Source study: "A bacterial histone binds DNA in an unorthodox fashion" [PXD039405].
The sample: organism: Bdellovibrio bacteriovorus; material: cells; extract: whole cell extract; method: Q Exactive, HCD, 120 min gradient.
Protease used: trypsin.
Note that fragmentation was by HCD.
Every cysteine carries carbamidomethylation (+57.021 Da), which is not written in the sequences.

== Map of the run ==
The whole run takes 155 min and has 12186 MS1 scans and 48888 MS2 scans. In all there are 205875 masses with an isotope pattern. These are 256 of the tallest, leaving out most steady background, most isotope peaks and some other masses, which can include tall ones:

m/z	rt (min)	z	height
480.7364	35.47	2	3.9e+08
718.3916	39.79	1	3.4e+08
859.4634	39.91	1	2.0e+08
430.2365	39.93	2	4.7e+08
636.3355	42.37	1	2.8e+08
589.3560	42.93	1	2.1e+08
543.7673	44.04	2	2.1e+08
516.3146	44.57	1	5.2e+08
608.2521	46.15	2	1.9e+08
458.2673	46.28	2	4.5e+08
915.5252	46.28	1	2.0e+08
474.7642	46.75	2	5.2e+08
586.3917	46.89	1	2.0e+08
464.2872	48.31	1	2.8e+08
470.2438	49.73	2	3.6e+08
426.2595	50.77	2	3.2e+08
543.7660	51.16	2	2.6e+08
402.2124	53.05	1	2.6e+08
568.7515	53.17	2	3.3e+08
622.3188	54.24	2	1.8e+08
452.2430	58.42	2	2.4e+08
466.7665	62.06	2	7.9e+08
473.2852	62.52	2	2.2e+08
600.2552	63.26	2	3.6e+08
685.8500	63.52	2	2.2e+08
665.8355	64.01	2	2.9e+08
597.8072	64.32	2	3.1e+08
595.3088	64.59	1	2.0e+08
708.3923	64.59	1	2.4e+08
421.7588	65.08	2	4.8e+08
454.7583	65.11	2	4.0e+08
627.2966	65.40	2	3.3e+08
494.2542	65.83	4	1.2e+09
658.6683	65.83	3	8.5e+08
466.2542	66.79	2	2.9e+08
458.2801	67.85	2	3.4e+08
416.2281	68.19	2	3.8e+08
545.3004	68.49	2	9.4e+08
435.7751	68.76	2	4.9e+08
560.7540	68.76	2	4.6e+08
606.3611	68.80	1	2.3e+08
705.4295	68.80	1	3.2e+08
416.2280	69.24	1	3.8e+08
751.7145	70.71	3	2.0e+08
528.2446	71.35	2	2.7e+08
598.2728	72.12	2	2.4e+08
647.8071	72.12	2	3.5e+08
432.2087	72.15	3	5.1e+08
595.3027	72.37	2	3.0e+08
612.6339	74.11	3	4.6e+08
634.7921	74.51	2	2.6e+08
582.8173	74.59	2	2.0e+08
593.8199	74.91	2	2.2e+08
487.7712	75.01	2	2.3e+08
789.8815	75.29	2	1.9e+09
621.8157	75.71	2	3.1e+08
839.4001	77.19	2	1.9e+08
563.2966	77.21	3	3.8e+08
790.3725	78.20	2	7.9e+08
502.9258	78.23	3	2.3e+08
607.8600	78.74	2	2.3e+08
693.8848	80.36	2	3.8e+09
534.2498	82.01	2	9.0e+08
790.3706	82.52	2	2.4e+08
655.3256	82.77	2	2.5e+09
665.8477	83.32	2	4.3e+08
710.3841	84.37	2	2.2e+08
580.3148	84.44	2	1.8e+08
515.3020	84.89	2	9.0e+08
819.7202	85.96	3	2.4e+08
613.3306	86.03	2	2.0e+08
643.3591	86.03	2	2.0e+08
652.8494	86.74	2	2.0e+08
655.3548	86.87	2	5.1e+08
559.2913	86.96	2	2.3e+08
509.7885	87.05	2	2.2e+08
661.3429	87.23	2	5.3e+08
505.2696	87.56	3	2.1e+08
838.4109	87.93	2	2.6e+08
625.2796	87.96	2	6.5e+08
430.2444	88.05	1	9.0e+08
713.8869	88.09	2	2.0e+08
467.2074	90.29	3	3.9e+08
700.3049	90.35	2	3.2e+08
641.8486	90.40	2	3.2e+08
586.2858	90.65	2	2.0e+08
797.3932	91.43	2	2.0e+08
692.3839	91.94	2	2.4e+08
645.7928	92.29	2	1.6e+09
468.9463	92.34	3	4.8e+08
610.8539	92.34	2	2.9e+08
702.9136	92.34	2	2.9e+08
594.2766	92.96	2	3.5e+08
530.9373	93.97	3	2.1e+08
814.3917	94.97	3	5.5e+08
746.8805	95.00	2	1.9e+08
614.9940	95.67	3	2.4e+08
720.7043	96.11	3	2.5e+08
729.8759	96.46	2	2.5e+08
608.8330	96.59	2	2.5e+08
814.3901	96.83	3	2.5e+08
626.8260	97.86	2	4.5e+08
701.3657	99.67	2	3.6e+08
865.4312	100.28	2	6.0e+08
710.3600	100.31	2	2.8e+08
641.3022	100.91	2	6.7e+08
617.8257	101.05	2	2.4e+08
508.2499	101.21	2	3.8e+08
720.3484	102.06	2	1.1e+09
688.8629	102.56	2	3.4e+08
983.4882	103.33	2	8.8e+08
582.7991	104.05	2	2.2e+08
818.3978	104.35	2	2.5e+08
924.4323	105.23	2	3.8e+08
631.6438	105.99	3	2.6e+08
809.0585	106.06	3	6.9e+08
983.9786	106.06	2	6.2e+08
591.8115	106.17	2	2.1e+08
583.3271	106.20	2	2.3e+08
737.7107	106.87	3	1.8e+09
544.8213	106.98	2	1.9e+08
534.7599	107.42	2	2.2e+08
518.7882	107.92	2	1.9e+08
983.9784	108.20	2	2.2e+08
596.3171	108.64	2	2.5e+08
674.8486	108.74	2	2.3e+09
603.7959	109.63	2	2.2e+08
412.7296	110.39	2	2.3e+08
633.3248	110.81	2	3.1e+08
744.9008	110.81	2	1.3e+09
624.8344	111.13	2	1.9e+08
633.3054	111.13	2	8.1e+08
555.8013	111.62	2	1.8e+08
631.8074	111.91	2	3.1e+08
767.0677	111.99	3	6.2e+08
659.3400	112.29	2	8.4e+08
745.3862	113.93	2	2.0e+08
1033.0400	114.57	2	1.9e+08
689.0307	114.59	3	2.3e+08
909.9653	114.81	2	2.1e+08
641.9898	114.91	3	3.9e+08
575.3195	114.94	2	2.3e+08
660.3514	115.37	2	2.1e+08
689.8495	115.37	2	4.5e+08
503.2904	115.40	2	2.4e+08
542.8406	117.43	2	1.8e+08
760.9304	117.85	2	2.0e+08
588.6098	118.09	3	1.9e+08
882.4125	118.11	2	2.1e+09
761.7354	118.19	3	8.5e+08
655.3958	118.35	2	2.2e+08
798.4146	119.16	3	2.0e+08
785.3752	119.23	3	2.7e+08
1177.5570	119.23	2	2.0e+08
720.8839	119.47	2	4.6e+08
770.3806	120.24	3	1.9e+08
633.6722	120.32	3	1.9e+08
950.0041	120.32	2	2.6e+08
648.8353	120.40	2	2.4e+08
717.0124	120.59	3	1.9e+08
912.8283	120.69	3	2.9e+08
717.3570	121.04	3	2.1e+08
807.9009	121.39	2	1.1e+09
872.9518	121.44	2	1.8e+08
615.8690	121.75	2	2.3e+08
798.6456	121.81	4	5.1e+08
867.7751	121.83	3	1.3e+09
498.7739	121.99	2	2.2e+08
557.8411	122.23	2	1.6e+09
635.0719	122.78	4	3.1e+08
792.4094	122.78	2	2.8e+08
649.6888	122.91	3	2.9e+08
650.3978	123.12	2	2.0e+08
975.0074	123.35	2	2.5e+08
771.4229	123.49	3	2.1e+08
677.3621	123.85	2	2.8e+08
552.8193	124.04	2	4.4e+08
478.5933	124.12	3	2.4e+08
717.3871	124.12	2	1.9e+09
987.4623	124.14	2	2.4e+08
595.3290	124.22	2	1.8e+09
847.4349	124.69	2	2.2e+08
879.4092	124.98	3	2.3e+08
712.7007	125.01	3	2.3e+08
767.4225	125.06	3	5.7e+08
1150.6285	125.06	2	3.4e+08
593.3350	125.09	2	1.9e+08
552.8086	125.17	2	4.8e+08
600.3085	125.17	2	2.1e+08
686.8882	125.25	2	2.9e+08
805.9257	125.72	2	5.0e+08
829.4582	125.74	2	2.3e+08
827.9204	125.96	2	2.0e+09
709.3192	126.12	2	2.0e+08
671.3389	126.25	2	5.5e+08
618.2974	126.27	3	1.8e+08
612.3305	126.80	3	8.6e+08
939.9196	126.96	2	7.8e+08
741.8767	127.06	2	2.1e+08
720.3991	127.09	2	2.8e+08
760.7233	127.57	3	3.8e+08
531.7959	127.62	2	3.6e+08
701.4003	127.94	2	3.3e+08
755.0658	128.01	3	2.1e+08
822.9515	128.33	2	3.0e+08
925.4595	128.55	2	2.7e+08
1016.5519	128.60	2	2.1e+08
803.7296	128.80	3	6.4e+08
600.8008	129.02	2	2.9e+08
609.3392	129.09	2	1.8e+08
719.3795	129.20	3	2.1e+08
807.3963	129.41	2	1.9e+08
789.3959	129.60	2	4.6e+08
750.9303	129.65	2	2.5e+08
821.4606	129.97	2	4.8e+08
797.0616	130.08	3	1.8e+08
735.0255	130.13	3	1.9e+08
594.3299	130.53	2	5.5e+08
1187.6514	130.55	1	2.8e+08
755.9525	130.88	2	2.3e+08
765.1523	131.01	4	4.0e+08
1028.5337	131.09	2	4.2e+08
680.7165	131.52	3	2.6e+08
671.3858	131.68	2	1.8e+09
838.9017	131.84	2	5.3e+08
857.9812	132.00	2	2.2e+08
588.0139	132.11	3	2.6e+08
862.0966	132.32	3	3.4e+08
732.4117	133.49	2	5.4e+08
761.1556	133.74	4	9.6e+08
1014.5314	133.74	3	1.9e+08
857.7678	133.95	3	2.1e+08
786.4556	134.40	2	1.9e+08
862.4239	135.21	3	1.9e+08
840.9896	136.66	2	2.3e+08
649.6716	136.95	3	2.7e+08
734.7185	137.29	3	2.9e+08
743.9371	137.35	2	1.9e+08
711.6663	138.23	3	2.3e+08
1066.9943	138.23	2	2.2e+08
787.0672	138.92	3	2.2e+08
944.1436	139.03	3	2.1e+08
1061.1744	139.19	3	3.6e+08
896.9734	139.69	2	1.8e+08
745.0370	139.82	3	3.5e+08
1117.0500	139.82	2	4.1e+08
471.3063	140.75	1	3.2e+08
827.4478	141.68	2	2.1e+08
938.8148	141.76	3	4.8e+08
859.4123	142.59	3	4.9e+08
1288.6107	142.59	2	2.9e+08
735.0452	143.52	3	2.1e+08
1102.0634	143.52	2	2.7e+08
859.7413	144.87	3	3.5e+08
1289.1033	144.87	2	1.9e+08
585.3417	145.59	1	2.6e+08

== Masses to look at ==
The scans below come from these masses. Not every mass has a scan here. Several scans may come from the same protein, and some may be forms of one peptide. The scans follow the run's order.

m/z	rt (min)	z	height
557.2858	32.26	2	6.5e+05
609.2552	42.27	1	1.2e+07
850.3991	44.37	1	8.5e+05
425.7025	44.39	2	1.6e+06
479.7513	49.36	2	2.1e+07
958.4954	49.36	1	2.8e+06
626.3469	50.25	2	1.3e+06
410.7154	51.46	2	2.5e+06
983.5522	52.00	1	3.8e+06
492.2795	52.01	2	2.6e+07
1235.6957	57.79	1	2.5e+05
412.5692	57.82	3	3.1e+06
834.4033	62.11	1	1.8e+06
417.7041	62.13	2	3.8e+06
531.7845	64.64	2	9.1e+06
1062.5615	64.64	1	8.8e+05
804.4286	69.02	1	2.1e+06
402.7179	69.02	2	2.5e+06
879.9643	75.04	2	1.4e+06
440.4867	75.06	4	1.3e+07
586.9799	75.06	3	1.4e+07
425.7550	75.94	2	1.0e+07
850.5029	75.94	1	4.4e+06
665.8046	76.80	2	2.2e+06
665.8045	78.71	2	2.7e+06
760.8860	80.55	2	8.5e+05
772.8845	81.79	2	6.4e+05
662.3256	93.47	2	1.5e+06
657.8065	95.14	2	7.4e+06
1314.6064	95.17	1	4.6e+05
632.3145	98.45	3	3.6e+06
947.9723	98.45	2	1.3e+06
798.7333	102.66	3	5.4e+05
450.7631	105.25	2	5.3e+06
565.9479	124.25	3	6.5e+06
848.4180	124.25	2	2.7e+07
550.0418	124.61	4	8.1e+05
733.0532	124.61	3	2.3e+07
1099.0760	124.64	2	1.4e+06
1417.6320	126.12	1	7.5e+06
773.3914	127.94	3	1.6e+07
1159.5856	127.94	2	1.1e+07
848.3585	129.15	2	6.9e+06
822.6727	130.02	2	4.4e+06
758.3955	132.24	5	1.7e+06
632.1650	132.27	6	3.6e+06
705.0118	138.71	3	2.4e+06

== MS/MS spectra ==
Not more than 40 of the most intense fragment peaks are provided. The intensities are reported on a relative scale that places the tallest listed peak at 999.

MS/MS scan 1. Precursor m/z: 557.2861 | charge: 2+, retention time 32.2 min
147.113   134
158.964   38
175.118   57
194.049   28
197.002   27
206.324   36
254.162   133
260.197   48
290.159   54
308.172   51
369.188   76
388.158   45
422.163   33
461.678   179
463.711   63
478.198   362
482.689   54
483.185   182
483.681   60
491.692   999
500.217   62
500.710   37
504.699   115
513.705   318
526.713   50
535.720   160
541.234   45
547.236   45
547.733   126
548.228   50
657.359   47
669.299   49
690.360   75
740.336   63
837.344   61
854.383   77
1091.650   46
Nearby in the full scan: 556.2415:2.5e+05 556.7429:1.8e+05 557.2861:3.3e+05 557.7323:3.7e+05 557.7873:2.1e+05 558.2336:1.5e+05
Call: RPN(deam)GDQANLK
Confidence in the match: near certain
Fragment assignments: y1 (147.113) | y2 (260.197) | b2 (254.162) | b3 (369.188) | b5 (541.234) | b6 (669.299) | b7 (740.336) | b8 (854.383) | b8-17 (837.344)

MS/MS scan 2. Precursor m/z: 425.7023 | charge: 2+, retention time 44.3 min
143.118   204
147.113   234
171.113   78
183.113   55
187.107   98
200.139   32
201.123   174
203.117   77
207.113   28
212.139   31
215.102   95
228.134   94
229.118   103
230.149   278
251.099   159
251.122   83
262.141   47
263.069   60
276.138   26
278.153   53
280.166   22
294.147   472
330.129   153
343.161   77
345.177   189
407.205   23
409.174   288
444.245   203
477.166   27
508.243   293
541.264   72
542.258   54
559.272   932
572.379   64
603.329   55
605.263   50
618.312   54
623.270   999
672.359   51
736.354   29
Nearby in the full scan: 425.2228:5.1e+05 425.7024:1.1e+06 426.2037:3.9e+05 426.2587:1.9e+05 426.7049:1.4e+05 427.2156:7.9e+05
Call: GGIDVDM(ox)K
Confidence in the match: near certain
Fragment assignments: y1 (147.113) | y2 (294.147) | y3 (409.174) | y4 (508.243) | y5 (623.270) | y6 (736.354) | b3 (228.134) | b4 (343.161) | y2-64 (230.149) | y2-18 (276.138) | y3-64 (345.177) | y4-64 (444.245) | y5-64 (559.272) | y5-18 (605.263) | y6-64 (672.359) | a3 (200.139) | int. GI-28 (143.118) | int. GI (171.113) | int. DV-28 (187.107) | int. ID-28 (201.123) | int. DV (215.102) | int. ID (229.118) | int. DM(ox) (263.069) | int. DVD (330.129) | int. DVDM(ox) (477.166)

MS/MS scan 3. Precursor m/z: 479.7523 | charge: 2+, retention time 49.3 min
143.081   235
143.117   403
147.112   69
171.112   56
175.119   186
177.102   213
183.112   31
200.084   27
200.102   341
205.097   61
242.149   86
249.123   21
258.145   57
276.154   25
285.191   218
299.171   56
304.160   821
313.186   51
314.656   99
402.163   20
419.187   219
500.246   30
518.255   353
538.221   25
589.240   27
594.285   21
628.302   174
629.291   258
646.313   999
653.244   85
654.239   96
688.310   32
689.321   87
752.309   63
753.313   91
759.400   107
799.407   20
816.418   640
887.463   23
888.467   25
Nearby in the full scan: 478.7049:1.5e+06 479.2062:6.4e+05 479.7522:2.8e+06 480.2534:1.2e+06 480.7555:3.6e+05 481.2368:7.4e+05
Call: AAGIQVDER
Confidence in the match: near certain
Fragment assignments: y1 (175.119) | y2 (304.160) | y3 (419.187) | y4 (518.255) | y5 (646.313) | y6 (759.400) | y7 (816.418) | y8 (887.463) | b2 (143.081) | b3 (200.102) | b4 (313.186) | y3-17 (402.163) | y4-18 (500.246) | y5-18 (628.302) | y5-17 (629.291) | y5-18^2 (314.656) | a4 (285.191) | int. GI-28 (143.117) | int. GI (171.112) | int. IQ (242.149) | int. GIQ (299.171) | y8+i (888.467)

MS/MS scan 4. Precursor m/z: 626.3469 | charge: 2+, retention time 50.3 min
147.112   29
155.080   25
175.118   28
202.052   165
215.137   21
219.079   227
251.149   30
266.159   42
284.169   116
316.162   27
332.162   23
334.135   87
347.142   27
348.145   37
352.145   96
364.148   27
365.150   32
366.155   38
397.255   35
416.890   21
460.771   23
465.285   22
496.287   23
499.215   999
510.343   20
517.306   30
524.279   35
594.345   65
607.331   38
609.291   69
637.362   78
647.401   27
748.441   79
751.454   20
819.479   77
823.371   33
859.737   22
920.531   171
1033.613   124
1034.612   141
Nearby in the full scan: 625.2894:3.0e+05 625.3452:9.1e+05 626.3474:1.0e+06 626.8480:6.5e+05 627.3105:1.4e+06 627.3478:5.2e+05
Call: AM(ox)ITATHLLHK
Confidence in the match: near certain
Fragment assignments: y1 (147.112) | y2 (284.169) | y3 (397.255) | y4 (510.343) | y5 (647.401) | y6 (748.441) | y7 (819.479) | y8 (920.531) | y8^2 (460.771) | y9 (1033.613) | y9^2 (517.306) | b2 (219.079) | b3 (332.162) | y2-18 (266.159) | b2-64 (155.080) | parent-64^2 (594.345) | y9+i (1034.612)

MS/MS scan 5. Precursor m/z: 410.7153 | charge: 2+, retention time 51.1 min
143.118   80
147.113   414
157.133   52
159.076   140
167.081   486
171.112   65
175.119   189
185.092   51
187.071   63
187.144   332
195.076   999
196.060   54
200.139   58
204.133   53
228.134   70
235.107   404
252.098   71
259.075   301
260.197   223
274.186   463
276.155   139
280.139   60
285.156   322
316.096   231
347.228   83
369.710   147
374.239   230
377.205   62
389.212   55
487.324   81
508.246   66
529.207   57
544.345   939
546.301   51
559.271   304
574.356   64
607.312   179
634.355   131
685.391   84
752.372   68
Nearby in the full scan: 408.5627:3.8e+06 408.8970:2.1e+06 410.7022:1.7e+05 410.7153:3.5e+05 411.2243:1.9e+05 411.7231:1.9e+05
Call: EM(ox)GLNIK
Confidence in the match: near certain
Fragment assignments: y1 (147.113) | y2 (260.197) | y3 (374.239) | y4 (487.324) | y5 (544.345) | b2-18 (259.075) | b3-18 (316.096) | int. GLN (285.156)

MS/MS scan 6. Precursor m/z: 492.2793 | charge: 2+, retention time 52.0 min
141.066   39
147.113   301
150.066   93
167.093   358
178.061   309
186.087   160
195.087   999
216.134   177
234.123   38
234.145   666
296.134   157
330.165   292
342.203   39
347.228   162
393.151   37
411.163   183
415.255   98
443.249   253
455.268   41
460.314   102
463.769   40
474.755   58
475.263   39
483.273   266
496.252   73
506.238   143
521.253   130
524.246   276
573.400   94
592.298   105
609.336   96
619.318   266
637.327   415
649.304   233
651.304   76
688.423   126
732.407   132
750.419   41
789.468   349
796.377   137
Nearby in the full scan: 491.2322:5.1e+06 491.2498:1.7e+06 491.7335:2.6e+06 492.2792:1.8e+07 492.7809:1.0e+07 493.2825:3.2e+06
Call: GHTDLLISK
Confidence in the match: near certain
Fragment assignments: y1 (147.113) | y2 (234.145) | y3 (347.228) | y4 (460.314) | y5 (573.400) | y6 (688.423) | y7 (789.468) | y8^2 (463.769) | b2 (195.087) | b3 (296.134) | b4 (411.163) | b5 (524.246) | b6 (637.327) | b7 (750.419) | y2-18 (216.134) | b4-18 (393.151) | b5-18 (506.238) | b6-18 (619.318) | b7-18 (732.407) | a2 (167.093) | a5 (496.252) | a6 (609.336) | parent-18^2 (483.273) | int. TDL (330.165) | int. DLL (342.203) | int. TDLL (443.249)

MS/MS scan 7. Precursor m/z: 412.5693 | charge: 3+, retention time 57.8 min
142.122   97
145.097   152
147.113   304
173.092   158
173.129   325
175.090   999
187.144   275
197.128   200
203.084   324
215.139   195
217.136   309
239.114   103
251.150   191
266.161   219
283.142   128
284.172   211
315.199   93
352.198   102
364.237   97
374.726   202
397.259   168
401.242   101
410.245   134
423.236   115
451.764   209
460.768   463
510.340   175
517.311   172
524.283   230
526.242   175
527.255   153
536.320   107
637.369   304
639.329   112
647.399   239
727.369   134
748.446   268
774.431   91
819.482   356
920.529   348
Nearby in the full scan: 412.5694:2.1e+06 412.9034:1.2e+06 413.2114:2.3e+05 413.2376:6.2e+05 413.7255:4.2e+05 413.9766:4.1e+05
Against scan 4, this peptide measures about 15.99 Da lighter. The peaks in common include scan 4's y3, y4, y5, y6, y7, y8, y8^2 and y9^2. Shifted by that mass: scan 4's b2 to 203.084.
Call: AMITATHLLHK
Confidence in the match: near certain
Fragment assignments: y1 (147.113) | y2 (284.172) | y3 (397.259) | y4 (510.340) | y5 (647.399) | y6 (748.446) | y6^2 (374.726) | y7 (819.482) | y7^2 (410.245) | y8 (920.529) | y8^2 (460.768) | y9^2 (517.311) | b2 (203.084) | y2-18 (266.161) | y7-18^2 (401.242) | y8-18^2 (451.764) | a2 (175.090) | int. TA-28 (145.097) | int. TA (173.092) | int. IT-28 (187.144) | int. IT-18 (197.128) | int. IT (215.139) | int. TH (239.114) | int. HL (251.150) | int. THL (352.198) | int. HLL (364.237) | int. ATHL (423.236)

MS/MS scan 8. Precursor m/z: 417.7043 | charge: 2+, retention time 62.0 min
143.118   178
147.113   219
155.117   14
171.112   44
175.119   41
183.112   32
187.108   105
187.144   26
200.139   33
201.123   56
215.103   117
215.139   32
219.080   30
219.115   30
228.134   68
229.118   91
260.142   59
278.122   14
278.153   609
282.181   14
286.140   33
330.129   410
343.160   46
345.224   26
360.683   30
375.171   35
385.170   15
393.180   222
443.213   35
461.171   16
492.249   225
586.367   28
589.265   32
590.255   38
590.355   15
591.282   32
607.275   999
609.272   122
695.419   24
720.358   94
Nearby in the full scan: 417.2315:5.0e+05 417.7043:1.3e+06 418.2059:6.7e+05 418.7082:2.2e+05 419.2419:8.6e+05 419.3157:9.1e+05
Compared with scan 2, the neutral mass is about 16.00 Da lighter. Shared peaks include that scan's b3, b4 and y1. Shifted by that mass: scan 2's y2 to 278.153, y3 to 393.180, y4 to 492.249, y5 to 607.275, y6 to 720.358.
Call: GGIDVDMK
Confidence in the match: near certain
Fragment assignments: y1 (147.113) | y2 (278.153) | y3 (393.180) | y4 (492.249) | y5 (607.275) | y6 (720.358) | y6^2 (360.683) | b3 (228.134) | b4 (343.160) | y2-18 (260.142) | y3-18 (375.171) | y5-18 (589.265) | a3 (200.139) | int. GI-28 (143.118) | int. GI (171.112) | int. DV-28 (187.108) | int. ID-28 (201.123) | int. DV (215.103) | int. ID (229.118) | int. GID (286.140) | int. DVD (330.129) | int. IDVD (443.213) | int. DVDM (461.171)

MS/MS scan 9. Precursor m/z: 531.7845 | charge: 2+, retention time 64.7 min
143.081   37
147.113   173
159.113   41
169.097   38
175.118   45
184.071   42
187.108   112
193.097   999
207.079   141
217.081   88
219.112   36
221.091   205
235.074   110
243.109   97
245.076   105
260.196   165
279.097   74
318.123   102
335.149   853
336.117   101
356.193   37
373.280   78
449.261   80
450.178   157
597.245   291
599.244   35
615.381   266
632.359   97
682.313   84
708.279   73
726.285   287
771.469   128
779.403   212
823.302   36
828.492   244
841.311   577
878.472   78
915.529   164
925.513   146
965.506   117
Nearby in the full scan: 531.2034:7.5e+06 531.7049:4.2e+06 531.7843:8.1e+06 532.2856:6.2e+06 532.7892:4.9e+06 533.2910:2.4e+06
Call: M(ox)SGGVNQLLK
Confidence in the match: near certain
Fragment assignments: y1 (147.113) | y2 (260.196) | y3 (373.280) | y5 (615.381) | y7 (771.469) | y8 (828.492) | y9 (915.529) | b2 (235.074) | y9-18^2 (449.261) | a2 (207.079) | int. NQL (356.193)

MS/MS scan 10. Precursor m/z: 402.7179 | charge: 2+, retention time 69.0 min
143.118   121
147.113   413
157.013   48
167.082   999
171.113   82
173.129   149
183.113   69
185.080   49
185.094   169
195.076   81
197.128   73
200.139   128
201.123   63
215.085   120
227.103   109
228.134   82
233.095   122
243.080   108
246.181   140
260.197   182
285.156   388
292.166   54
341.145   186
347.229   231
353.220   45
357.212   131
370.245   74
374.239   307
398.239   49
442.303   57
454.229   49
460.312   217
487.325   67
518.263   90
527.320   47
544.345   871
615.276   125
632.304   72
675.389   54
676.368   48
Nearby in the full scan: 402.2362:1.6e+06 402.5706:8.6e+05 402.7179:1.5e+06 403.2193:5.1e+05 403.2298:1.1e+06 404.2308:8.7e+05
Compared with scan 5, this peptide measures about 15.99 Da lighter. The peaks in common include that scan's y1, y2, y3, y4 and y5.
Call: EMGLNIK
Confidence in the match: near certain
Fragment assignments: y1 (147.113) | y2 (260.197) | y3 (374.239) | y4 (487.325) | y5 (544.345) | y6 (675.389) | y3-17 (357.212) | y5-17 (527.320) | b2-18 (243.080) | a2 (233.095) | int. GLN (285.156) | int. GLNI (398.239)
Further peaks fit a co-eluting peptide: KYPENILTVK, 3+, precursor 402.24. Ions: y2 (246.181) | b2 (292.166) | y3 (347.229) | y4 (460.312) | b4 (518.263) | b5 (632.304)

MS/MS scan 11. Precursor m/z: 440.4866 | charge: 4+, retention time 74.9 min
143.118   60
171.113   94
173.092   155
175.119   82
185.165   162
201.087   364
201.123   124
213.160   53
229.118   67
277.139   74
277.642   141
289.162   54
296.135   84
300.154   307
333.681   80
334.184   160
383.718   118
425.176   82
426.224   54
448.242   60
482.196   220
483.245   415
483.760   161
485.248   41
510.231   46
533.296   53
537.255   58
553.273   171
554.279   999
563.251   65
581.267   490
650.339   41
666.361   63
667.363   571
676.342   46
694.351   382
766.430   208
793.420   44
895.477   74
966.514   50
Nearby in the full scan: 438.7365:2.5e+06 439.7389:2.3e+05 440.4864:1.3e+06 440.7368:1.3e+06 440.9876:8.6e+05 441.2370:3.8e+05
Call: ASHEGVLVAEVIAGHNR
Confidence in the match: near certain
Fragment assignments: y1 (175.119) | y2 (289.162) | y3 (426.224) | y4 (483.245) | y5 (554.279) | y5^2 (277.642) | y6 (667.363) | y6^2 (334.184) | y7 (766.430) | y7^2 (383.718) | y8 (895.477) | y8^2 (448.242) | y9 (966.514) | y9^2 (483.760) | y10^2 (533.296) | b3 (296.135) | b4 (425.176) | b5 (482.196) | b6 (581.267) | b7 (694.351) | b8 (793.420) | y5-17 (537.255) | y6-17 (650.339) | b6-18 (563.251) | b7-18 (676.342) | a6 (553.273) | a7 (666.361) | int. VA-28 (143.118) | int. VA (171.113) | int. AE-28 (173.092) | int. VL-28 (185.165) | int. AE (201.087) | int. EV-28 (201.123) | int. VL (213.160) | int. EV (229.118) | int. VAE (300.154)

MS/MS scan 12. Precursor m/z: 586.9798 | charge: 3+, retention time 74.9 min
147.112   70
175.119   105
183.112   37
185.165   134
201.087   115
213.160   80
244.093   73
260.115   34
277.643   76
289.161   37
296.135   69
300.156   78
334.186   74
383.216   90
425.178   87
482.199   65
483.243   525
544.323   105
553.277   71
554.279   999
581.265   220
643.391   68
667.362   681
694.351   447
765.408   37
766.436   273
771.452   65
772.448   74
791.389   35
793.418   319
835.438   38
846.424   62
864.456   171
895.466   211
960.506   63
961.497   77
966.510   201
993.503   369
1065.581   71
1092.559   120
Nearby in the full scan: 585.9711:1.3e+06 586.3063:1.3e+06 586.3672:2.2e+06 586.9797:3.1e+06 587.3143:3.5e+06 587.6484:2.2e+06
Same neutral mass as scan 11, in a different charge state and at about the same time. The peaks in common include that scan's y4, y5, y5^2, y6, y6^2, y7, y8 and y9.
Call: ASHEGVLVAEVIAGHNR
Confidence in the match: near certain
Fragment assignments: y1 (175.119) | y2 (289.161) | y4 (483.243) | y5 (554.279) | y5^2 (277.643) | y6 (667.362) | y6^2 (334.186) | y7 (766.436) | y8 (895.466) | y9 (966.510) | y10 (1065.581) | b3 (296.135) | b4 (425.178) | b5 (482.199) | b6 (581.265) | b7 (694.351) | b8 (793.418) | b9 (864.456) | b10 (993.503) | b11 (1092.559) | y16-18^2 (835.438) | int. VL-28 (185.165) | int. AE (201.087) | int. VL (213.160) | int. VAE (300.156)

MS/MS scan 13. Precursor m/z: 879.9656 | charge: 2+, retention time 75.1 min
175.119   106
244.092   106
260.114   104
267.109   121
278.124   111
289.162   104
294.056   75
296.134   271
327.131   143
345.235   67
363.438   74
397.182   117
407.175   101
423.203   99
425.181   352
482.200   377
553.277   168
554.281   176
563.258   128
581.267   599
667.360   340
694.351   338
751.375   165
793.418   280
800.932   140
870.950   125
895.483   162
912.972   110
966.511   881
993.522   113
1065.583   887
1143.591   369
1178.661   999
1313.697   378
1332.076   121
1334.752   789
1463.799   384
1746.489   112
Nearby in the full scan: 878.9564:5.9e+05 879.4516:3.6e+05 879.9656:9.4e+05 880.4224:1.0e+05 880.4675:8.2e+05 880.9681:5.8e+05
Same neutral mass as scan 11, at another charge and at about the same time. The peaks in common include scan 11's b7, b8, y1, y2, y5, y6, y8 and y9.
Call: ASHEGVLVAEVIAGHNR
Confidence in the match: near certain
Fragment assignments: y1 (175.119) | y2 (289.162) | y5 (554.281) | y6 (667.360) | y8 (895.483) | y9 (966.511) | y10 (1065.583) | y11 (1178.661) | y13 (1334.752) | y14 (1463.799) | y15^2 (800.932) | b3 (296.134) | b4 (425.181) | b5 (482.200) | b6 (581.267) | b7 (694.351) | b8 (793.418) | b3-18 (278.124) | b6-18 (563.258) | a4 (397.182) | a6 (553.277) | parent-18^2 (870.950) | int. HE (267.109)

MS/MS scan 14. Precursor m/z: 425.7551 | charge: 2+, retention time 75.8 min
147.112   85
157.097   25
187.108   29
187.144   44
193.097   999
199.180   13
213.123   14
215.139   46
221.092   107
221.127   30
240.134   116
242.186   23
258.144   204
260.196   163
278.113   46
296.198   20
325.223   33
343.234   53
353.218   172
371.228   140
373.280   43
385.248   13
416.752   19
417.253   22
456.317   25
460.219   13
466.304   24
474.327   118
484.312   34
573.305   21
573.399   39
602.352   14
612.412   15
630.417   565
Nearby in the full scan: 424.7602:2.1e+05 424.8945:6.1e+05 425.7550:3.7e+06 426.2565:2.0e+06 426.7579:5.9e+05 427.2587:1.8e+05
Call: GYGVTIIK
Confidence in the match: near certain
Fragment assignments: y1 (147.112) | y2 (260.196) | y3 (373.280) | y4 (474.327) | y5 (573.399) | y6 (630.417) | b2 (221.092) | b3 (278.113) | y2-18 (242.186) | y4-18 (456.317) | y6-18 (612.412) | b5-18 (460.219) | b6-18 (573.305) | a2 (193.097) | parent-18^2 (416.752) | int. GV (157.097) | int. TI-28 (187.144) | int. TI (215.139) | int. GVT-18 (240.134) | int. GVT (258.144) | int. GVTI (371.228)

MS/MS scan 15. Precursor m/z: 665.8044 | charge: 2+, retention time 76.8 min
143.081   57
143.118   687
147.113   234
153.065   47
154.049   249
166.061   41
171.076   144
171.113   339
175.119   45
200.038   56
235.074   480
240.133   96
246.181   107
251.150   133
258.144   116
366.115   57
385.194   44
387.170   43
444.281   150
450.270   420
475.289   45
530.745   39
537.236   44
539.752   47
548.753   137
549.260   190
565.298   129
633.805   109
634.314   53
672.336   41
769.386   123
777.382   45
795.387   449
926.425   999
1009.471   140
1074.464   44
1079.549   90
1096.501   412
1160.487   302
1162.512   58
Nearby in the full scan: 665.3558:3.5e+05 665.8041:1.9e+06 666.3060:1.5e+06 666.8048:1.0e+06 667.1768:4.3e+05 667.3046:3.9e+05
Call: AVSM(ox)METDGFVK
Confidence in the match: near certain
Fragment assignments: y1 (147.113) | y2 (246.181) | y4 (450.270) | y5 (565.298) | y7 (795.387) | y8 (926.425) | y9^2 (537.236) | y10 (1160.487) | b2 (171.113) | b3 (258.144) | y7-18 (777.382) | y10-64 (1096.501) | b3-18 (240.133) | b4-18 (387.170) | a2 (143.118) | parent-64^2 (633.805) | int. SM(ox) (235.074) | int. SM(ox)M (366.115)

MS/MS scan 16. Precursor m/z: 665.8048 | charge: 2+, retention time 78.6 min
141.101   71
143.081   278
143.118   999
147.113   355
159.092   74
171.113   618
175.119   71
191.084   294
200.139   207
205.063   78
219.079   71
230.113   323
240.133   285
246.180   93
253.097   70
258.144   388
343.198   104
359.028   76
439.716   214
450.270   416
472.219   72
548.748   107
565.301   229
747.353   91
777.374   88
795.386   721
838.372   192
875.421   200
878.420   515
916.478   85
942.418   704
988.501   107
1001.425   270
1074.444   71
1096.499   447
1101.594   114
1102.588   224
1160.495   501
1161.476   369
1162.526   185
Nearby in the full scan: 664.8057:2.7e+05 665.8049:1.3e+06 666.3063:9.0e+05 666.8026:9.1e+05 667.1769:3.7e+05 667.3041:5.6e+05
Same precursor as scan 15, but 2 min later. A modification may sit on another residue here, which would move the fragments between the two sites. Shared peaks include that scan's b2, b3, y1, y2, y4, y5, y7 and y10.
Call: AVSMM(ox)ETDGFVK
Confidence in the match: near certain
Fragment assignments: y1 (147.113) | y2 (246.180) | y4 (450.270) | y5 (565.301) | y7 (795.386) | y8 (942.418) | y10 (1160.495) | b2 (171.113) | b3 (258.144) | y7-18 (777.374) | y8-64 (878.420) | y10-64 (1096.499) | b3-18 (240.133) | b5-64 (472.219) | a2 (143.118) | int. SM-28 (191.084) | int. SM (219.079)

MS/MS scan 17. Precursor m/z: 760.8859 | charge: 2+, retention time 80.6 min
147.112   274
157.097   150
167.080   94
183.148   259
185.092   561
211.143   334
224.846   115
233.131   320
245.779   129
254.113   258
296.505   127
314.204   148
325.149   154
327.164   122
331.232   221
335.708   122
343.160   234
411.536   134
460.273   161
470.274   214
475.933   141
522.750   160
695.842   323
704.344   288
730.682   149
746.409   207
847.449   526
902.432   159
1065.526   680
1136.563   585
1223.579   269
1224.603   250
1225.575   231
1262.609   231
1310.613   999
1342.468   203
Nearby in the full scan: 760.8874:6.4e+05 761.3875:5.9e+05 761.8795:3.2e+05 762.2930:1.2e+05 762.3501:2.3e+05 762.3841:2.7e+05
Call: LPSSASMTNATEAIK
Confidence in the match: near certain
Fragment assignments: y1 (147.112) | y3 (331.232) | y4 (460.273) | y7 (746.409) | y8 (847.449) | y10 (1065.526) | y11 (1136.563) | y12 (1223.579) | y13 (1310.613) | y14^2 (704.344) | b2 (211.143) | y3-17 (314.204) | y14-17^2 (695.842) | a2 (183.148) | int. PS-28 (157.097) | int. PS-18 (167.080) | int. PS (185.092) | int. PSSA (343.160)

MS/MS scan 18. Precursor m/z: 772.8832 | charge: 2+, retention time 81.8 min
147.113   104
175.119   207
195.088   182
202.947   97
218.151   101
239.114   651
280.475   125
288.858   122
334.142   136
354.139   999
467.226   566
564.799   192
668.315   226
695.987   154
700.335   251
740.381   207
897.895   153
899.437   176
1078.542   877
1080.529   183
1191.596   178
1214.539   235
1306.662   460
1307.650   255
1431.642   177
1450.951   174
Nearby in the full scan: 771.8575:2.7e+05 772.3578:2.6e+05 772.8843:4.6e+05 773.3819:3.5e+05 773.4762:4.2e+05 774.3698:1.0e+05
Call: HTEVHNFIYQTR
Confidence in the match: toss-up
Fragment assignments: y1 (175.119) | y8 (1078.542) | y10 (1306.662) | b2 (239.114) | b4 (467.226)

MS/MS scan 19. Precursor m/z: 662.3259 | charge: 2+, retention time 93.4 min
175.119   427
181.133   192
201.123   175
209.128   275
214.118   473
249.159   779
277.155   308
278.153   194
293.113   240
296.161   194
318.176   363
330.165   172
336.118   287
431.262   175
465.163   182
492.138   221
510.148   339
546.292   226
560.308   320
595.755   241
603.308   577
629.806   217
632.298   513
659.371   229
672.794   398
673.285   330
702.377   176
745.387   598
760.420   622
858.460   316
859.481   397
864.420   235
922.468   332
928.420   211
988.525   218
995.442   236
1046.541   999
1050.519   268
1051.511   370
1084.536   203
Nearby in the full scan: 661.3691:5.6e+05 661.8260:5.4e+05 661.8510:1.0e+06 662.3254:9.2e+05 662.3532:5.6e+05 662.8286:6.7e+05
Call: DGYEVTVEINGK
Confidence in the match: near certain
Fragment assignments: y3 (318.176) | y4 (431.262) | y5 (560.308) | y6 (659.371) | y7 (760.420) | y8 (859.481) | y9 (988.525) | b3 (336.118) | b4 (465.163) | int. EVT (330.165)

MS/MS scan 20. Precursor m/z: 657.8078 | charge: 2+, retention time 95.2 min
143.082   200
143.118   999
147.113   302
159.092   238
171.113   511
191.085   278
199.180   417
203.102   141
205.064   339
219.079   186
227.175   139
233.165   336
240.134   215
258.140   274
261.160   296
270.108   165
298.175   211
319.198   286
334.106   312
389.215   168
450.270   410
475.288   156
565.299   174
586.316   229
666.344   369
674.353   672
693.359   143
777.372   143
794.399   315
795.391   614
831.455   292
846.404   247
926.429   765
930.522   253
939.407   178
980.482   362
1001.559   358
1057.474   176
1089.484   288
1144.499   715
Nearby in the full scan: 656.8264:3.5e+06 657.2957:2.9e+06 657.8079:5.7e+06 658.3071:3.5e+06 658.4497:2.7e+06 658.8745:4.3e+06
Relative to scan 15, the neutral mass is about 15.99 Da lighter. The peaks in common include scan 15's b2, y1, y4, y5, y7 and y8. Shifted by that mass: scan 15's y10 to 1144.499.
Call: AVSMMETDGFVK
Confidence in the match: near certain
Fragment assignments: y1 (147.113) | y4 (450.270) | y5 (565.299) | y6 (666.344) | y7 (795.391) | y8 (926.429) | y9 (1057.474) | y10 (1144.499) | b2 (171.113) | y7-18 (777.372) | b3-18 (240.134) | a2 (143.118) | int. SM-28 (191.085) | int. SM (219.079)

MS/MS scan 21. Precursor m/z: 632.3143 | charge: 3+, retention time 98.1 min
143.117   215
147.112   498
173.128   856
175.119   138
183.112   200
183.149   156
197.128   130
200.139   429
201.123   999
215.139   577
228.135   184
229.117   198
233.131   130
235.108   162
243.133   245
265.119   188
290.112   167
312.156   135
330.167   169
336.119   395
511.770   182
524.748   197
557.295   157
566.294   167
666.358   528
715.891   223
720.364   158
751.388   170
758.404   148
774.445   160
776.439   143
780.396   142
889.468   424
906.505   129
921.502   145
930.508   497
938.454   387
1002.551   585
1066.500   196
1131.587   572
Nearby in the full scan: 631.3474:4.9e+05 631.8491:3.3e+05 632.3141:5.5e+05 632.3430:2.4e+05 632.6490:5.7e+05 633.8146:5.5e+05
Against scan 19, the neutral mass is about 571.28 Da heavier. The peaks in common include scan 19's b3. Shifted by that mass: scan 19's y3 to 889.468 (y8 here), y4 to 1002.551 (y9 here), y5 to 1131.587 (y10 here).
Call: DGYEVTVEIN(deam)GKDEVVK
Confidence in the match: near certain
Fragment assignments: y1 (147.112) | y3^2 (173.128) | y7 (774.445) | y8 (889.468) | y9 (1002.551) | y10 (1131.587) | y10^2 (566.294) | y12^2 (666.358) | y13^2 (715.891) | y14^2 (780.396) | b3 (336.119) | y10-18^2 (557.295) | int. VT-18 (183.112) | int. VT (201.123) | int. EI-28 (215.139) | int. EV (229.117) | int. EI (243.133) | int. EVT-18 (312.156) | int. EVT (330.167)

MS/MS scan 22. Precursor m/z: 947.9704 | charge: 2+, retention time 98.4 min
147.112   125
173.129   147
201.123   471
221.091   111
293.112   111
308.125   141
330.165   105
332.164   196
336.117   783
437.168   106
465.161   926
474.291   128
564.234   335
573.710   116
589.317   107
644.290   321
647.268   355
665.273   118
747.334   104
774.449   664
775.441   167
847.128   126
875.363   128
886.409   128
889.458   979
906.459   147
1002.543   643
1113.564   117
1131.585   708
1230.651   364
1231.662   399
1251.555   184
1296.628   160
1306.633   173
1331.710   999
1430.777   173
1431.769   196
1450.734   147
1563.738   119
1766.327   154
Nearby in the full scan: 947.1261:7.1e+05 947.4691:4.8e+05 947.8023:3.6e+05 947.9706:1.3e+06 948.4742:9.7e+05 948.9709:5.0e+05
Same neutral mass as scan 21, at another charge and at about the same time. The peaks in common include scan 21's b3, y1, y8, y9 and y10.
Call: DGYEVTVEIN(deam)GKDEVVK
Confidence in the match: likely
Fragment assignments: y1 (147.112) | y4 (474.291) | y5 (589.317) | y8 (889.458) | y9 (1002.543) | y10 (1131.585) | y11 (1230.651) | y12 (1331.710) | y13 (1430.777) | b3 (336.117) | b4 (465.161) | b5 (564.234) | b6 (665.273) | y10-18 (1113.564) | b6-18 (647.268) | b8-18 (875.363) | a3 (308.125) | a4 (437.168) | int. VT-28 (173.129) | int. VT (201.123) | int. GY (221.091) | int. YE (293.112) | int. EVT (330.165) | y11+i (1231.662) | y13+i (1431.769)

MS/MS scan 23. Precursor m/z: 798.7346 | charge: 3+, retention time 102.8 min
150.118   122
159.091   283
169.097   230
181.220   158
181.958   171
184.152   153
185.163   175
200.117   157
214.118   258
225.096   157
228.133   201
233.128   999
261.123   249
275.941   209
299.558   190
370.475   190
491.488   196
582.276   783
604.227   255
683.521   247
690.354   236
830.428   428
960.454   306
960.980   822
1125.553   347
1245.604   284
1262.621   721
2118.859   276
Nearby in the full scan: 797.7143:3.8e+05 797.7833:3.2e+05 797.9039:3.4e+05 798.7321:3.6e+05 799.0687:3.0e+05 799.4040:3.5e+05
Call: VNPYFNGVQLHETYAITQSGR
Confidence in the match: very likely
Fragment assignments: y10 (1125.553) | y11 (1262.621) | y15^2 (830.428) | y17^2 (960.980) | b2 (214.118) | y11-17 (1245.604)

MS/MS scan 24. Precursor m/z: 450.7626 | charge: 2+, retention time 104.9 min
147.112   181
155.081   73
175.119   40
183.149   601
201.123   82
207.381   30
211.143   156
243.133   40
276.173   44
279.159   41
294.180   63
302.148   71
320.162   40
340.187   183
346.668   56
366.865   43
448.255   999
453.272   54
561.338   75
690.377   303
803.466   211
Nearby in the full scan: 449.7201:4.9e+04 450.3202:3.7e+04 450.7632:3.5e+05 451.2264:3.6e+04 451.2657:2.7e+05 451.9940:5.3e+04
Call: PIEIPGFK
Confidence in the match: near certain
Fragment assignments: y1 (147.112) | y2 (294.180) | y4 (448.255) | y5 (561.338) | y6 (690.377) | y7 (803.466) | b2 (211.143) | b3 (340.187) | b4 (453.272) | y2-18 (276.173) | a2 (183.149) | int. PG (155.081) | int. IE (243.133) | int. PGF (302.148)

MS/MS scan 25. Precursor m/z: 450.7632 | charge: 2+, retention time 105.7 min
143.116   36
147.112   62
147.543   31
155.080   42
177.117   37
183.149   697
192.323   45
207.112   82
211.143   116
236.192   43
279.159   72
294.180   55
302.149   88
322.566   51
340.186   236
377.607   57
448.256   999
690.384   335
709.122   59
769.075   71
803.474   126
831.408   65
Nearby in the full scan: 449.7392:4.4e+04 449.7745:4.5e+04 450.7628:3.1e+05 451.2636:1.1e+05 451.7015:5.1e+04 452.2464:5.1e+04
The same precursor as scan 24. The peaks in common include that scan's b2, b3, y1, y2, y4, y6 and y7.
Call: PIEIPGFK
Confidence in the match: near certain
Fragment assignments: y1 (147.112) | y2 (294.180) | y4 (448.256) | y6 (690.384) | y7 (803.474) | b2 (211.143) | b3 (340.186) | a2 (183.149) | int. PG (155.080) | int. PGF (302.149)

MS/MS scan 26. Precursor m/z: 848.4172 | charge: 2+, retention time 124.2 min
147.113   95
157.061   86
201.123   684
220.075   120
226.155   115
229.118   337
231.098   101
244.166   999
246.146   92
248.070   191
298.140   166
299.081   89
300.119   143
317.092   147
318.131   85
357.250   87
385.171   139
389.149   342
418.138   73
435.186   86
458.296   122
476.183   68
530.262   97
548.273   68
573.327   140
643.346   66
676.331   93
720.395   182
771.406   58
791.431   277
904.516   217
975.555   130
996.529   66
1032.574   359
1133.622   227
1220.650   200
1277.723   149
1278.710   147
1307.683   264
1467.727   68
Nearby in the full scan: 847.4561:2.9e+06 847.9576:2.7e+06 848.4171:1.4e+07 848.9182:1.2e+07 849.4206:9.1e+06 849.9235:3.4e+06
Call: DICSSTGALAFDTIPK
Confidence in the match: near certain
Fragment assignments: y1 (147.113) | y2 (244.166) | y3 (357.250) | y4 (458.296) | y5 (573.327) | y6 (720.395) | y7 (791.431) | y8 (904.516) | y9 (975.555) | y10 (1032.574) | y11 (1133.622) | y12 (1220.650) | y13 (1307.683) | y14 (1467.727) | b2 (229.118) | b3 (389.149) | b4 (476.183) | y2-18 (226.155) | a2 (201.123) | int. CS-28 (220.075) | int. CS (248.070) | int. AFDT (435.186)

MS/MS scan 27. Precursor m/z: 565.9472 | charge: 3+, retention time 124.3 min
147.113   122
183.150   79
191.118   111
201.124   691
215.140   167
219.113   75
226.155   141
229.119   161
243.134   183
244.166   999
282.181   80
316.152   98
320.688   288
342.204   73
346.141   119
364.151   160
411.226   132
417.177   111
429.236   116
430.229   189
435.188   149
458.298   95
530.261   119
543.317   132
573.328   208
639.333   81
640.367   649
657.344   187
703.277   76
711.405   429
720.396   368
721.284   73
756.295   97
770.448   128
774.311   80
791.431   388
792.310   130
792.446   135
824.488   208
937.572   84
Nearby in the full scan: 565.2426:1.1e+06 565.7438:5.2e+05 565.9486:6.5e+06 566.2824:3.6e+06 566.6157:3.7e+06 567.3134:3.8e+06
The same neutral mass as scan 26, in a different charge state and at about the same time. The peaks in common include scan 26's b2, y1, y2, y4, y5, y6 and y7.
Call: DICSSTGALAFDTIPK
Confidence in the match: near certain
Fragment assignments: y1 (147.113) | y2 (244.166) | y4 (458.298) | y5 (573.328) | y6 (720.396) | y7 (791.431) | b2 (229.119) | b7 (721.284) | y2-18 (226.155) | b7-18 (703.277) | b8-18 (774.311) | a2 (201.124) | int. AF-28 (191.118) | int. TI (215.140) | int. AF (219.113) | int. FDT-18 (346.141) | int. FDT (364.151) | int. AFDT (435.188)

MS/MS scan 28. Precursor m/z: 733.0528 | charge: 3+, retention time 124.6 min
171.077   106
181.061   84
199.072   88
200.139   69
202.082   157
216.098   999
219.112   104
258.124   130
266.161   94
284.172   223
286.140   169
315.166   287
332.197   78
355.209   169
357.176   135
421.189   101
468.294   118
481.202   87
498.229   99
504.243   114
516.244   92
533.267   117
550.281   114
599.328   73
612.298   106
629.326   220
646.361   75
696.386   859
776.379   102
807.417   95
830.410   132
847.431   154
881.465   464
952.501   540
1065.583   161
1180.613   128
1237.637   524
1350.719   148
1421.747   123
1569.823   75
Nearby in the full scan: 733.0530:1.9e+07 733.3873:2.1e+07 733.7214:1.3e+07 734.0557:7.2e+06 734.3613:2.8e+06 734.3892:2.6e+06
Call: TNVSNIFAIGDIAGQPMLAHK
Confidence in the match: near certain
Fragment assignments: y2 (284.172) | y3 (355.209) | y4 (468.294) | y5 (599.328) | y6 (696.386) | y8 (881.465) | y9 (952.501) | y10 (1065.583) | y11 (1180.613) | y12 (1237.637) | y13 (1350.719) | y14 (1421.747) | b2 (216.098) | b3 (315.166) | b5 (516.244) | b6 (629.326) | b8 (847.431) | y2-18 (266.161) | y7-17 (807.417) | b2-17 (199.072) | b5-18 (498.229) | b6-17 (612.298) | b8-17 (830.410) | int. SN (202.082) | int. FA (219.112) | int. IGD (286.140) | int. IFA (332.197) | int. AIGD (357.176) | int. PMLAH (550.281)

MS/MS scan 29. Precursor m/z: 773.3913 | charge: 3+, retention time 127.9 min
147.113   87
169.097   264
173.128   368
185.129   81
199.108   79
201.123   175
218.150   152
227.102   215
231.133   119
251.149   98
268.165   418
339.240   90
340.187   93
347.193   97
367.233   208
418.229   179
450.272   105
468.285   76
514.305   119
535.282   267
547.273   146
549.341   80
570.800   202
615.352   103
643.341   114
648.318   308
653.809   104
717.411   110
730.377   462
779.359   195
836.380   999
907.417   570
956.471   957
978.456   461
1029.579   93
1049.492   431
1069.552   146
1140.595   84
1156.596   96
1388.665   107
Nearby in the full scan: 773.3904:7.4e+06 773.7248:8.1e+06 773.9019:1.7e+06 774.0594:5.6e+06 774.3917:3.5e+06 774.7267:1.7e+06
Call: TVPAVVFTDPEIAAAGMTEAEAK
Confidence in the match: near certain
Fragment assignments: y1 (147.113) | y2 (218.150) | y3 (347.193) | y4 (418.229) | y5 (547.273) | y6 (648.318) | y7 (779.359) | y8 (836.380) | y9 (907.417) | y10 (978.456) | y11 (1049.492) | y14 (1388.665) | b2 (201.123) | b5 (468.285) | b11 (1156.596) | b5-18 (450.272) | b6-18 (549.341) | a2 (173.128) | int. PA (169.097) | int. IA (185.129) | int. PE-28 (199.108) | int. PE (227.102) | int. VPA (268.165) | int. PEI (340.187) | int. VPAV (367.233) | int. PAVVF (514.305) | int. PAVVFT (615.352)

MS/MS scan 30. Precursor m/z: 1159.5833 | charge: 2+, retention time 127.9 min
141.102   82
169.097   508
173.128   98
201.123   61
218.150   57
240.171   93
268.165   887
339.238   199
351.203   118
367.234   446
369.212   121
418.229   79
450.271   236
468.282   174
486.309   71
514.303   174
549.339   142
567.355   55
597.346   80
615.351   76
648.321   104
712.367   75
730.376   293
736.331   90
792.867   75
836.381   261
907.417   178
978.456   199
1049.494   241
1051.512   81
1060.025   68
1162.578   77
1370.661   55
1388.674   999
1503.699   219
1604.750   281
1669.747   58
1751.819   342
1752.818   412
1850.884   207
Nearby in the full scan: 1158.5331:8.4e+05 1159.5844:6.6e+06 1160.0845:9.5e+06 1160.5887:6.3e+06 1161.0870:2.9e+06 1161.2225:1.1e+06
The same neutral mass as scan 29, at another charge and at about the same time. Shared peaks include scan 29's y2, y4, y6, y8, y9, y10, y11 and y14.
Call: TVPAVVFTDPEIAAAGMTEAEAK
Confidence in the match: near certain
Fragment assignments: y2 (218.150) | y4 (418.229) | y6 (648.321) | y8 (836.381) | y9 (907.417) | y10 (978.456) | y11 (1049.494) | y12 (1162.578) | y14 (1388.674) | y15 (1503.699) | y16 (1604.750) | y17 (1751.819) | y18 (1850.884) | b2 (201.123) | b4 (369.212) | b5 (468.282) | b6 (567.355) | y14-18 (1370.661) | b4-18 (351.203) | b5-18 (450.271) | b6-18 (549.339) | a2 (173.128) | int. PA-28 (141.102) | int. PA (169.097) | int. VPA (268.165) | int. VPAV (367.234) | int. PAVVF (514.303) | int. PAVVFT (615.351) | y17+i (1752.818)

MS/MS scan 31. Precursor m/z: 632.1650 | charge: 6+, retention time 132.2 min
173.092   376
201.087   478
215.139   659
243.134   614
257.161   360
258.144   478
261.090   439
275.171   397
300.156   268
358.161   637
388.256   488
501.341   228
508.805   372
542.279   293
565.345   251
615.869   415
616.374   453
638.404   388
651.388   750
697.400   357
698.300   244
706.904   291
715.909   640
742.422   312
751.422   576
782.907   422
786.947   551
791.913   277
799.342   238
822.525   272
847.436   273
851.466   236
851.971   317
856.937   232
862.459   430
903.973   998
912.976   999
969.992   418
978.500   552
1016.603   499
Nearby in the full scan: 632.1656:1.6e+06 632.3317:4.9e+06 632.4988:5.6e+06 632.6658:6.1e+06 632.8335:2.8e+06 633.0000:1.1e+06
Call: IEDLALSIHPHPTLGETMMEAAEATLGHAIHIIQK
Confidence in the match: near certain
Fragment assignments: y2 (275.171) | y3 (388.256) | y4 (501.341) | y5 (638.404) | y7 (822.525) | y9 (1016.603) | y9^2 (508.805) | y10^2 (565.345) | y11^2 (615.869) | y12^2 (651.388) | y13^2 (715.909) | y14^2 (751.422) | y15^2 (786.947) | y16^2 (851.466) | b2 (243.134) | b3 (358.161) | b5 (542.279) | b16^2 (862.459) | b17^2 (912.976) | b18^2 (978.500) | y2-18 (257.161) | y2-17 (258.144) | y13-18^2 (706.904) | y14-18^2 (742.422) | b17-18^2 (903.973) | a2 (215.139) | int. AT (173.092) | int. EA (201.087) | int. ME (261.090) | int. DLA (300.156) | y11^2+i (616.374) | y16^2+i (851.971)

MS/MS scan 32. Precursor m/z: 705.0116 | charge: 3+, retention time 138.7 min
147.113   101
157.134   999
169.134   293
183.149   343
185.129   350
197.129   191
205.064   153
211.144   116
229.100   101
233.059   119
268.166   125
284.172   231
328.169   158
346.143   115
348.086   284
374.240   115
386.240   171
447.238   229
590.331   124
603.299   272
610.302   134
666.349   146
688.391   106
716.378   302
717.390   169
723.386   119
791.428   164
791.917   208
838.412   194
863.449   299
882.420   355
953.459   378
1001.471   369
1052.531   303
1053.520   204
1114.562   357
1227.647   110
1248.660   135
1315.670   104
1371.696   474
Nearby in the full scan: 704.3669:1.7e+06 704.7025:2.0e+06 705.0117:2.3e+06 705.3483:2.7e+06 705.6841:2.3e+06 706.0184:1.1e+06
Call: VPFGANGRAVSMMETDGFVK
Confidence in the match: toss-up
Fragment assignments: y1 (147.113) | y6 (666.349) | b2 (197.129) | a2 (169.134)

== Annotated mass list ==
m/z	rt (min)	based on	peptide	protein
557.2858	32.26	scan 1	RPN(deam)GDQANLK	pdhD
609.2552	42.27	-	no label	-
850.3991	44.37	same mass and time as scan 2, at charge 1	GGIDVDM(ox)K	pdhD
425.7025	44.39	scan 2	GGIDVDM(ox)K	pdhD
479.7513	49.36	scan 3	AAGIQVDER	pdhD
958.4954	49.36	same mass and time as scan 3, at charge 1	AAGIQVDER	pdhD
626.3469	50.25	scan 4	AM(ox)ITATHLLHK	pdhD
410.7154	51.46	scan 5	EM(ox)GLNIK	pdhD
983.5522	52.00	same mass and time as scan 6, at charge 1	GHTDLLISK	pdhD
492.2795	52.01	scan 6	GHTDLLISK	pdhD
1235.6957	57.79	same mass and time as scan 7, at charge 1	AMITATHLLHK	pdhD
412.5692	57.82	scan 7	AMITATHLLHK	pdhD
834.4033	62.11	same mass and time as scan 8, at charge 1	GGIDVDMK	pdhD
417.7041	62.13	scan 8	GGIDVDMK	pdhD
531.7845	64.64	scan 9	M(ox)SGGVNQLLK	pdhD
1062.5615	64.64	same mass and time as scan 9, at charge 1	M(ox)SGGVNQLLK	pdhD
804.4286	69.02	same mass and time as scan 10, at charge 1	EMGLNIK	pdhD
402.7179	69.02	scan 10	EMGLNIK	pdhD
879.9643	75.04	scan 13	ASHEGVLVAEVIAGHNR	pdhD
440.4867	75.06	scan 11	ASHEGVLVAEVIAGHNR	pdhD
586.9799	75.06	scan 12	ASHEGVLVAEVIAGHNR	pdhD
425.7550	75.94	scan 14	GYGVTIIK	pdhD
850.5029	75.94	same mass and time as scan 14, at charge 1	GYGVTIIK	pdhD
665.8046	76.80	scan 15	AVSM(ox)METDGFVK	pdhD
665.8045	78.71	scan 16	AVSMM(ox)ETDGFVK	pdhD
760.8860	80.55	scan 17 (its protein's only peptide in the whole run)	LPSSASMTNATEAIK	aglS (rests on one peptide)
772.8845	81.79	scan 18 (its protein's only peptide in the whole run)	HTEVHNFIYQTR (uncertain)	rapZ, if the peptide is right (rests on one peptide)
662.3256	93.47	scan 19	DGYEVTVEINGK	pdhD
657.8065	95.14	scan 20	AVSMMETDGFVK	pdhD
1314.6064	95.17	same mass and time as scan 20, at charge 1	AVSMMETDGFVK	pdhD
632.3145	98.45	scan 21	DGYEVTVEIN(deam)GKDEVVK	pdhD
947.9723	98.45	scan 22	DGYEVTVEIN(deam)GKDEVVK (uncertain)	pdhD, if the peptide is right
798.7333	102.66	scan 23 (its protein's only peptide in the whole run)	VNPYFNGVQLHETYAITQSGR	Bdellovibrio beta-sandwich domain-containing protein (Q6MJQ4) (rests on one peptide)
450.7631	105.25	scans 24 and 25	PIEIPGFK	pdhD
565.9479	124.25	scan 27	DICSSTGALAFDTIPK	pdhD
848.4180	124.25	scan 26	DICSSTGALAFDTIPK	pdhD
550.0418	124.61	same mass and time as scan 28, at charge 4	TNVSNIFAIGDIAGQPMLAHK	pdhD
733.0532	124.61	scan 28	TNVSNIFAIGDIAGQPMLAHK	pdhD
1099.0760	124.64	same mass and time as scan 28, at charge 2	TNVSNIFAIGDIAGQPMLAHK	pdhD
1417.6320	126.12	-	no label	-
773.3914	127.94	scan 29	TVPAVVFTDPEIAAAGMTEAEAK	pdhD
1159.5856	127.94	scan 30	TVPAVVFTDPEIAAAGMTEAEAK	pdhD
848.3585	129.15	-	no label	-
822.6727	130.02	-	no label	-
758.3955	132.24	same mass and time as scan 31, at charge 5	IEDLALSIHPHPTLGETMMEAAEATLGHAIHIIQK	pdhD
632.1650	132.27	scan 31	IEDLALSIHPHPTLGETMMEAAEATLGHAIHIIQK	pdhD
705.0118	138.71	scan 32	VPFGANGRAVSMMETDGFVK (only a guess)	a variant or close relative of pdhD, if the peptide is right

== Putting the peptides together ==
- Scans 1, 2, 3, 4, 5, 6, 7, 8, 9, 10, 11, 12, 13, 14, 15, 16, 19, 20, 21, 24, 25, 26, 27, 28, 29, 30 and 31: 17 peptides of Dihydrolipoyl dehydrogenase (pdhD, Q6MPR7). These scans cover residues 51-61, 68-82, 95-112, 147-154, 159-174, 246-262, 273-291, 302-339, 345-367, 370-378, 387-398 and 435-469 of its 473 residues. Scans 22 and 32 may belong here too.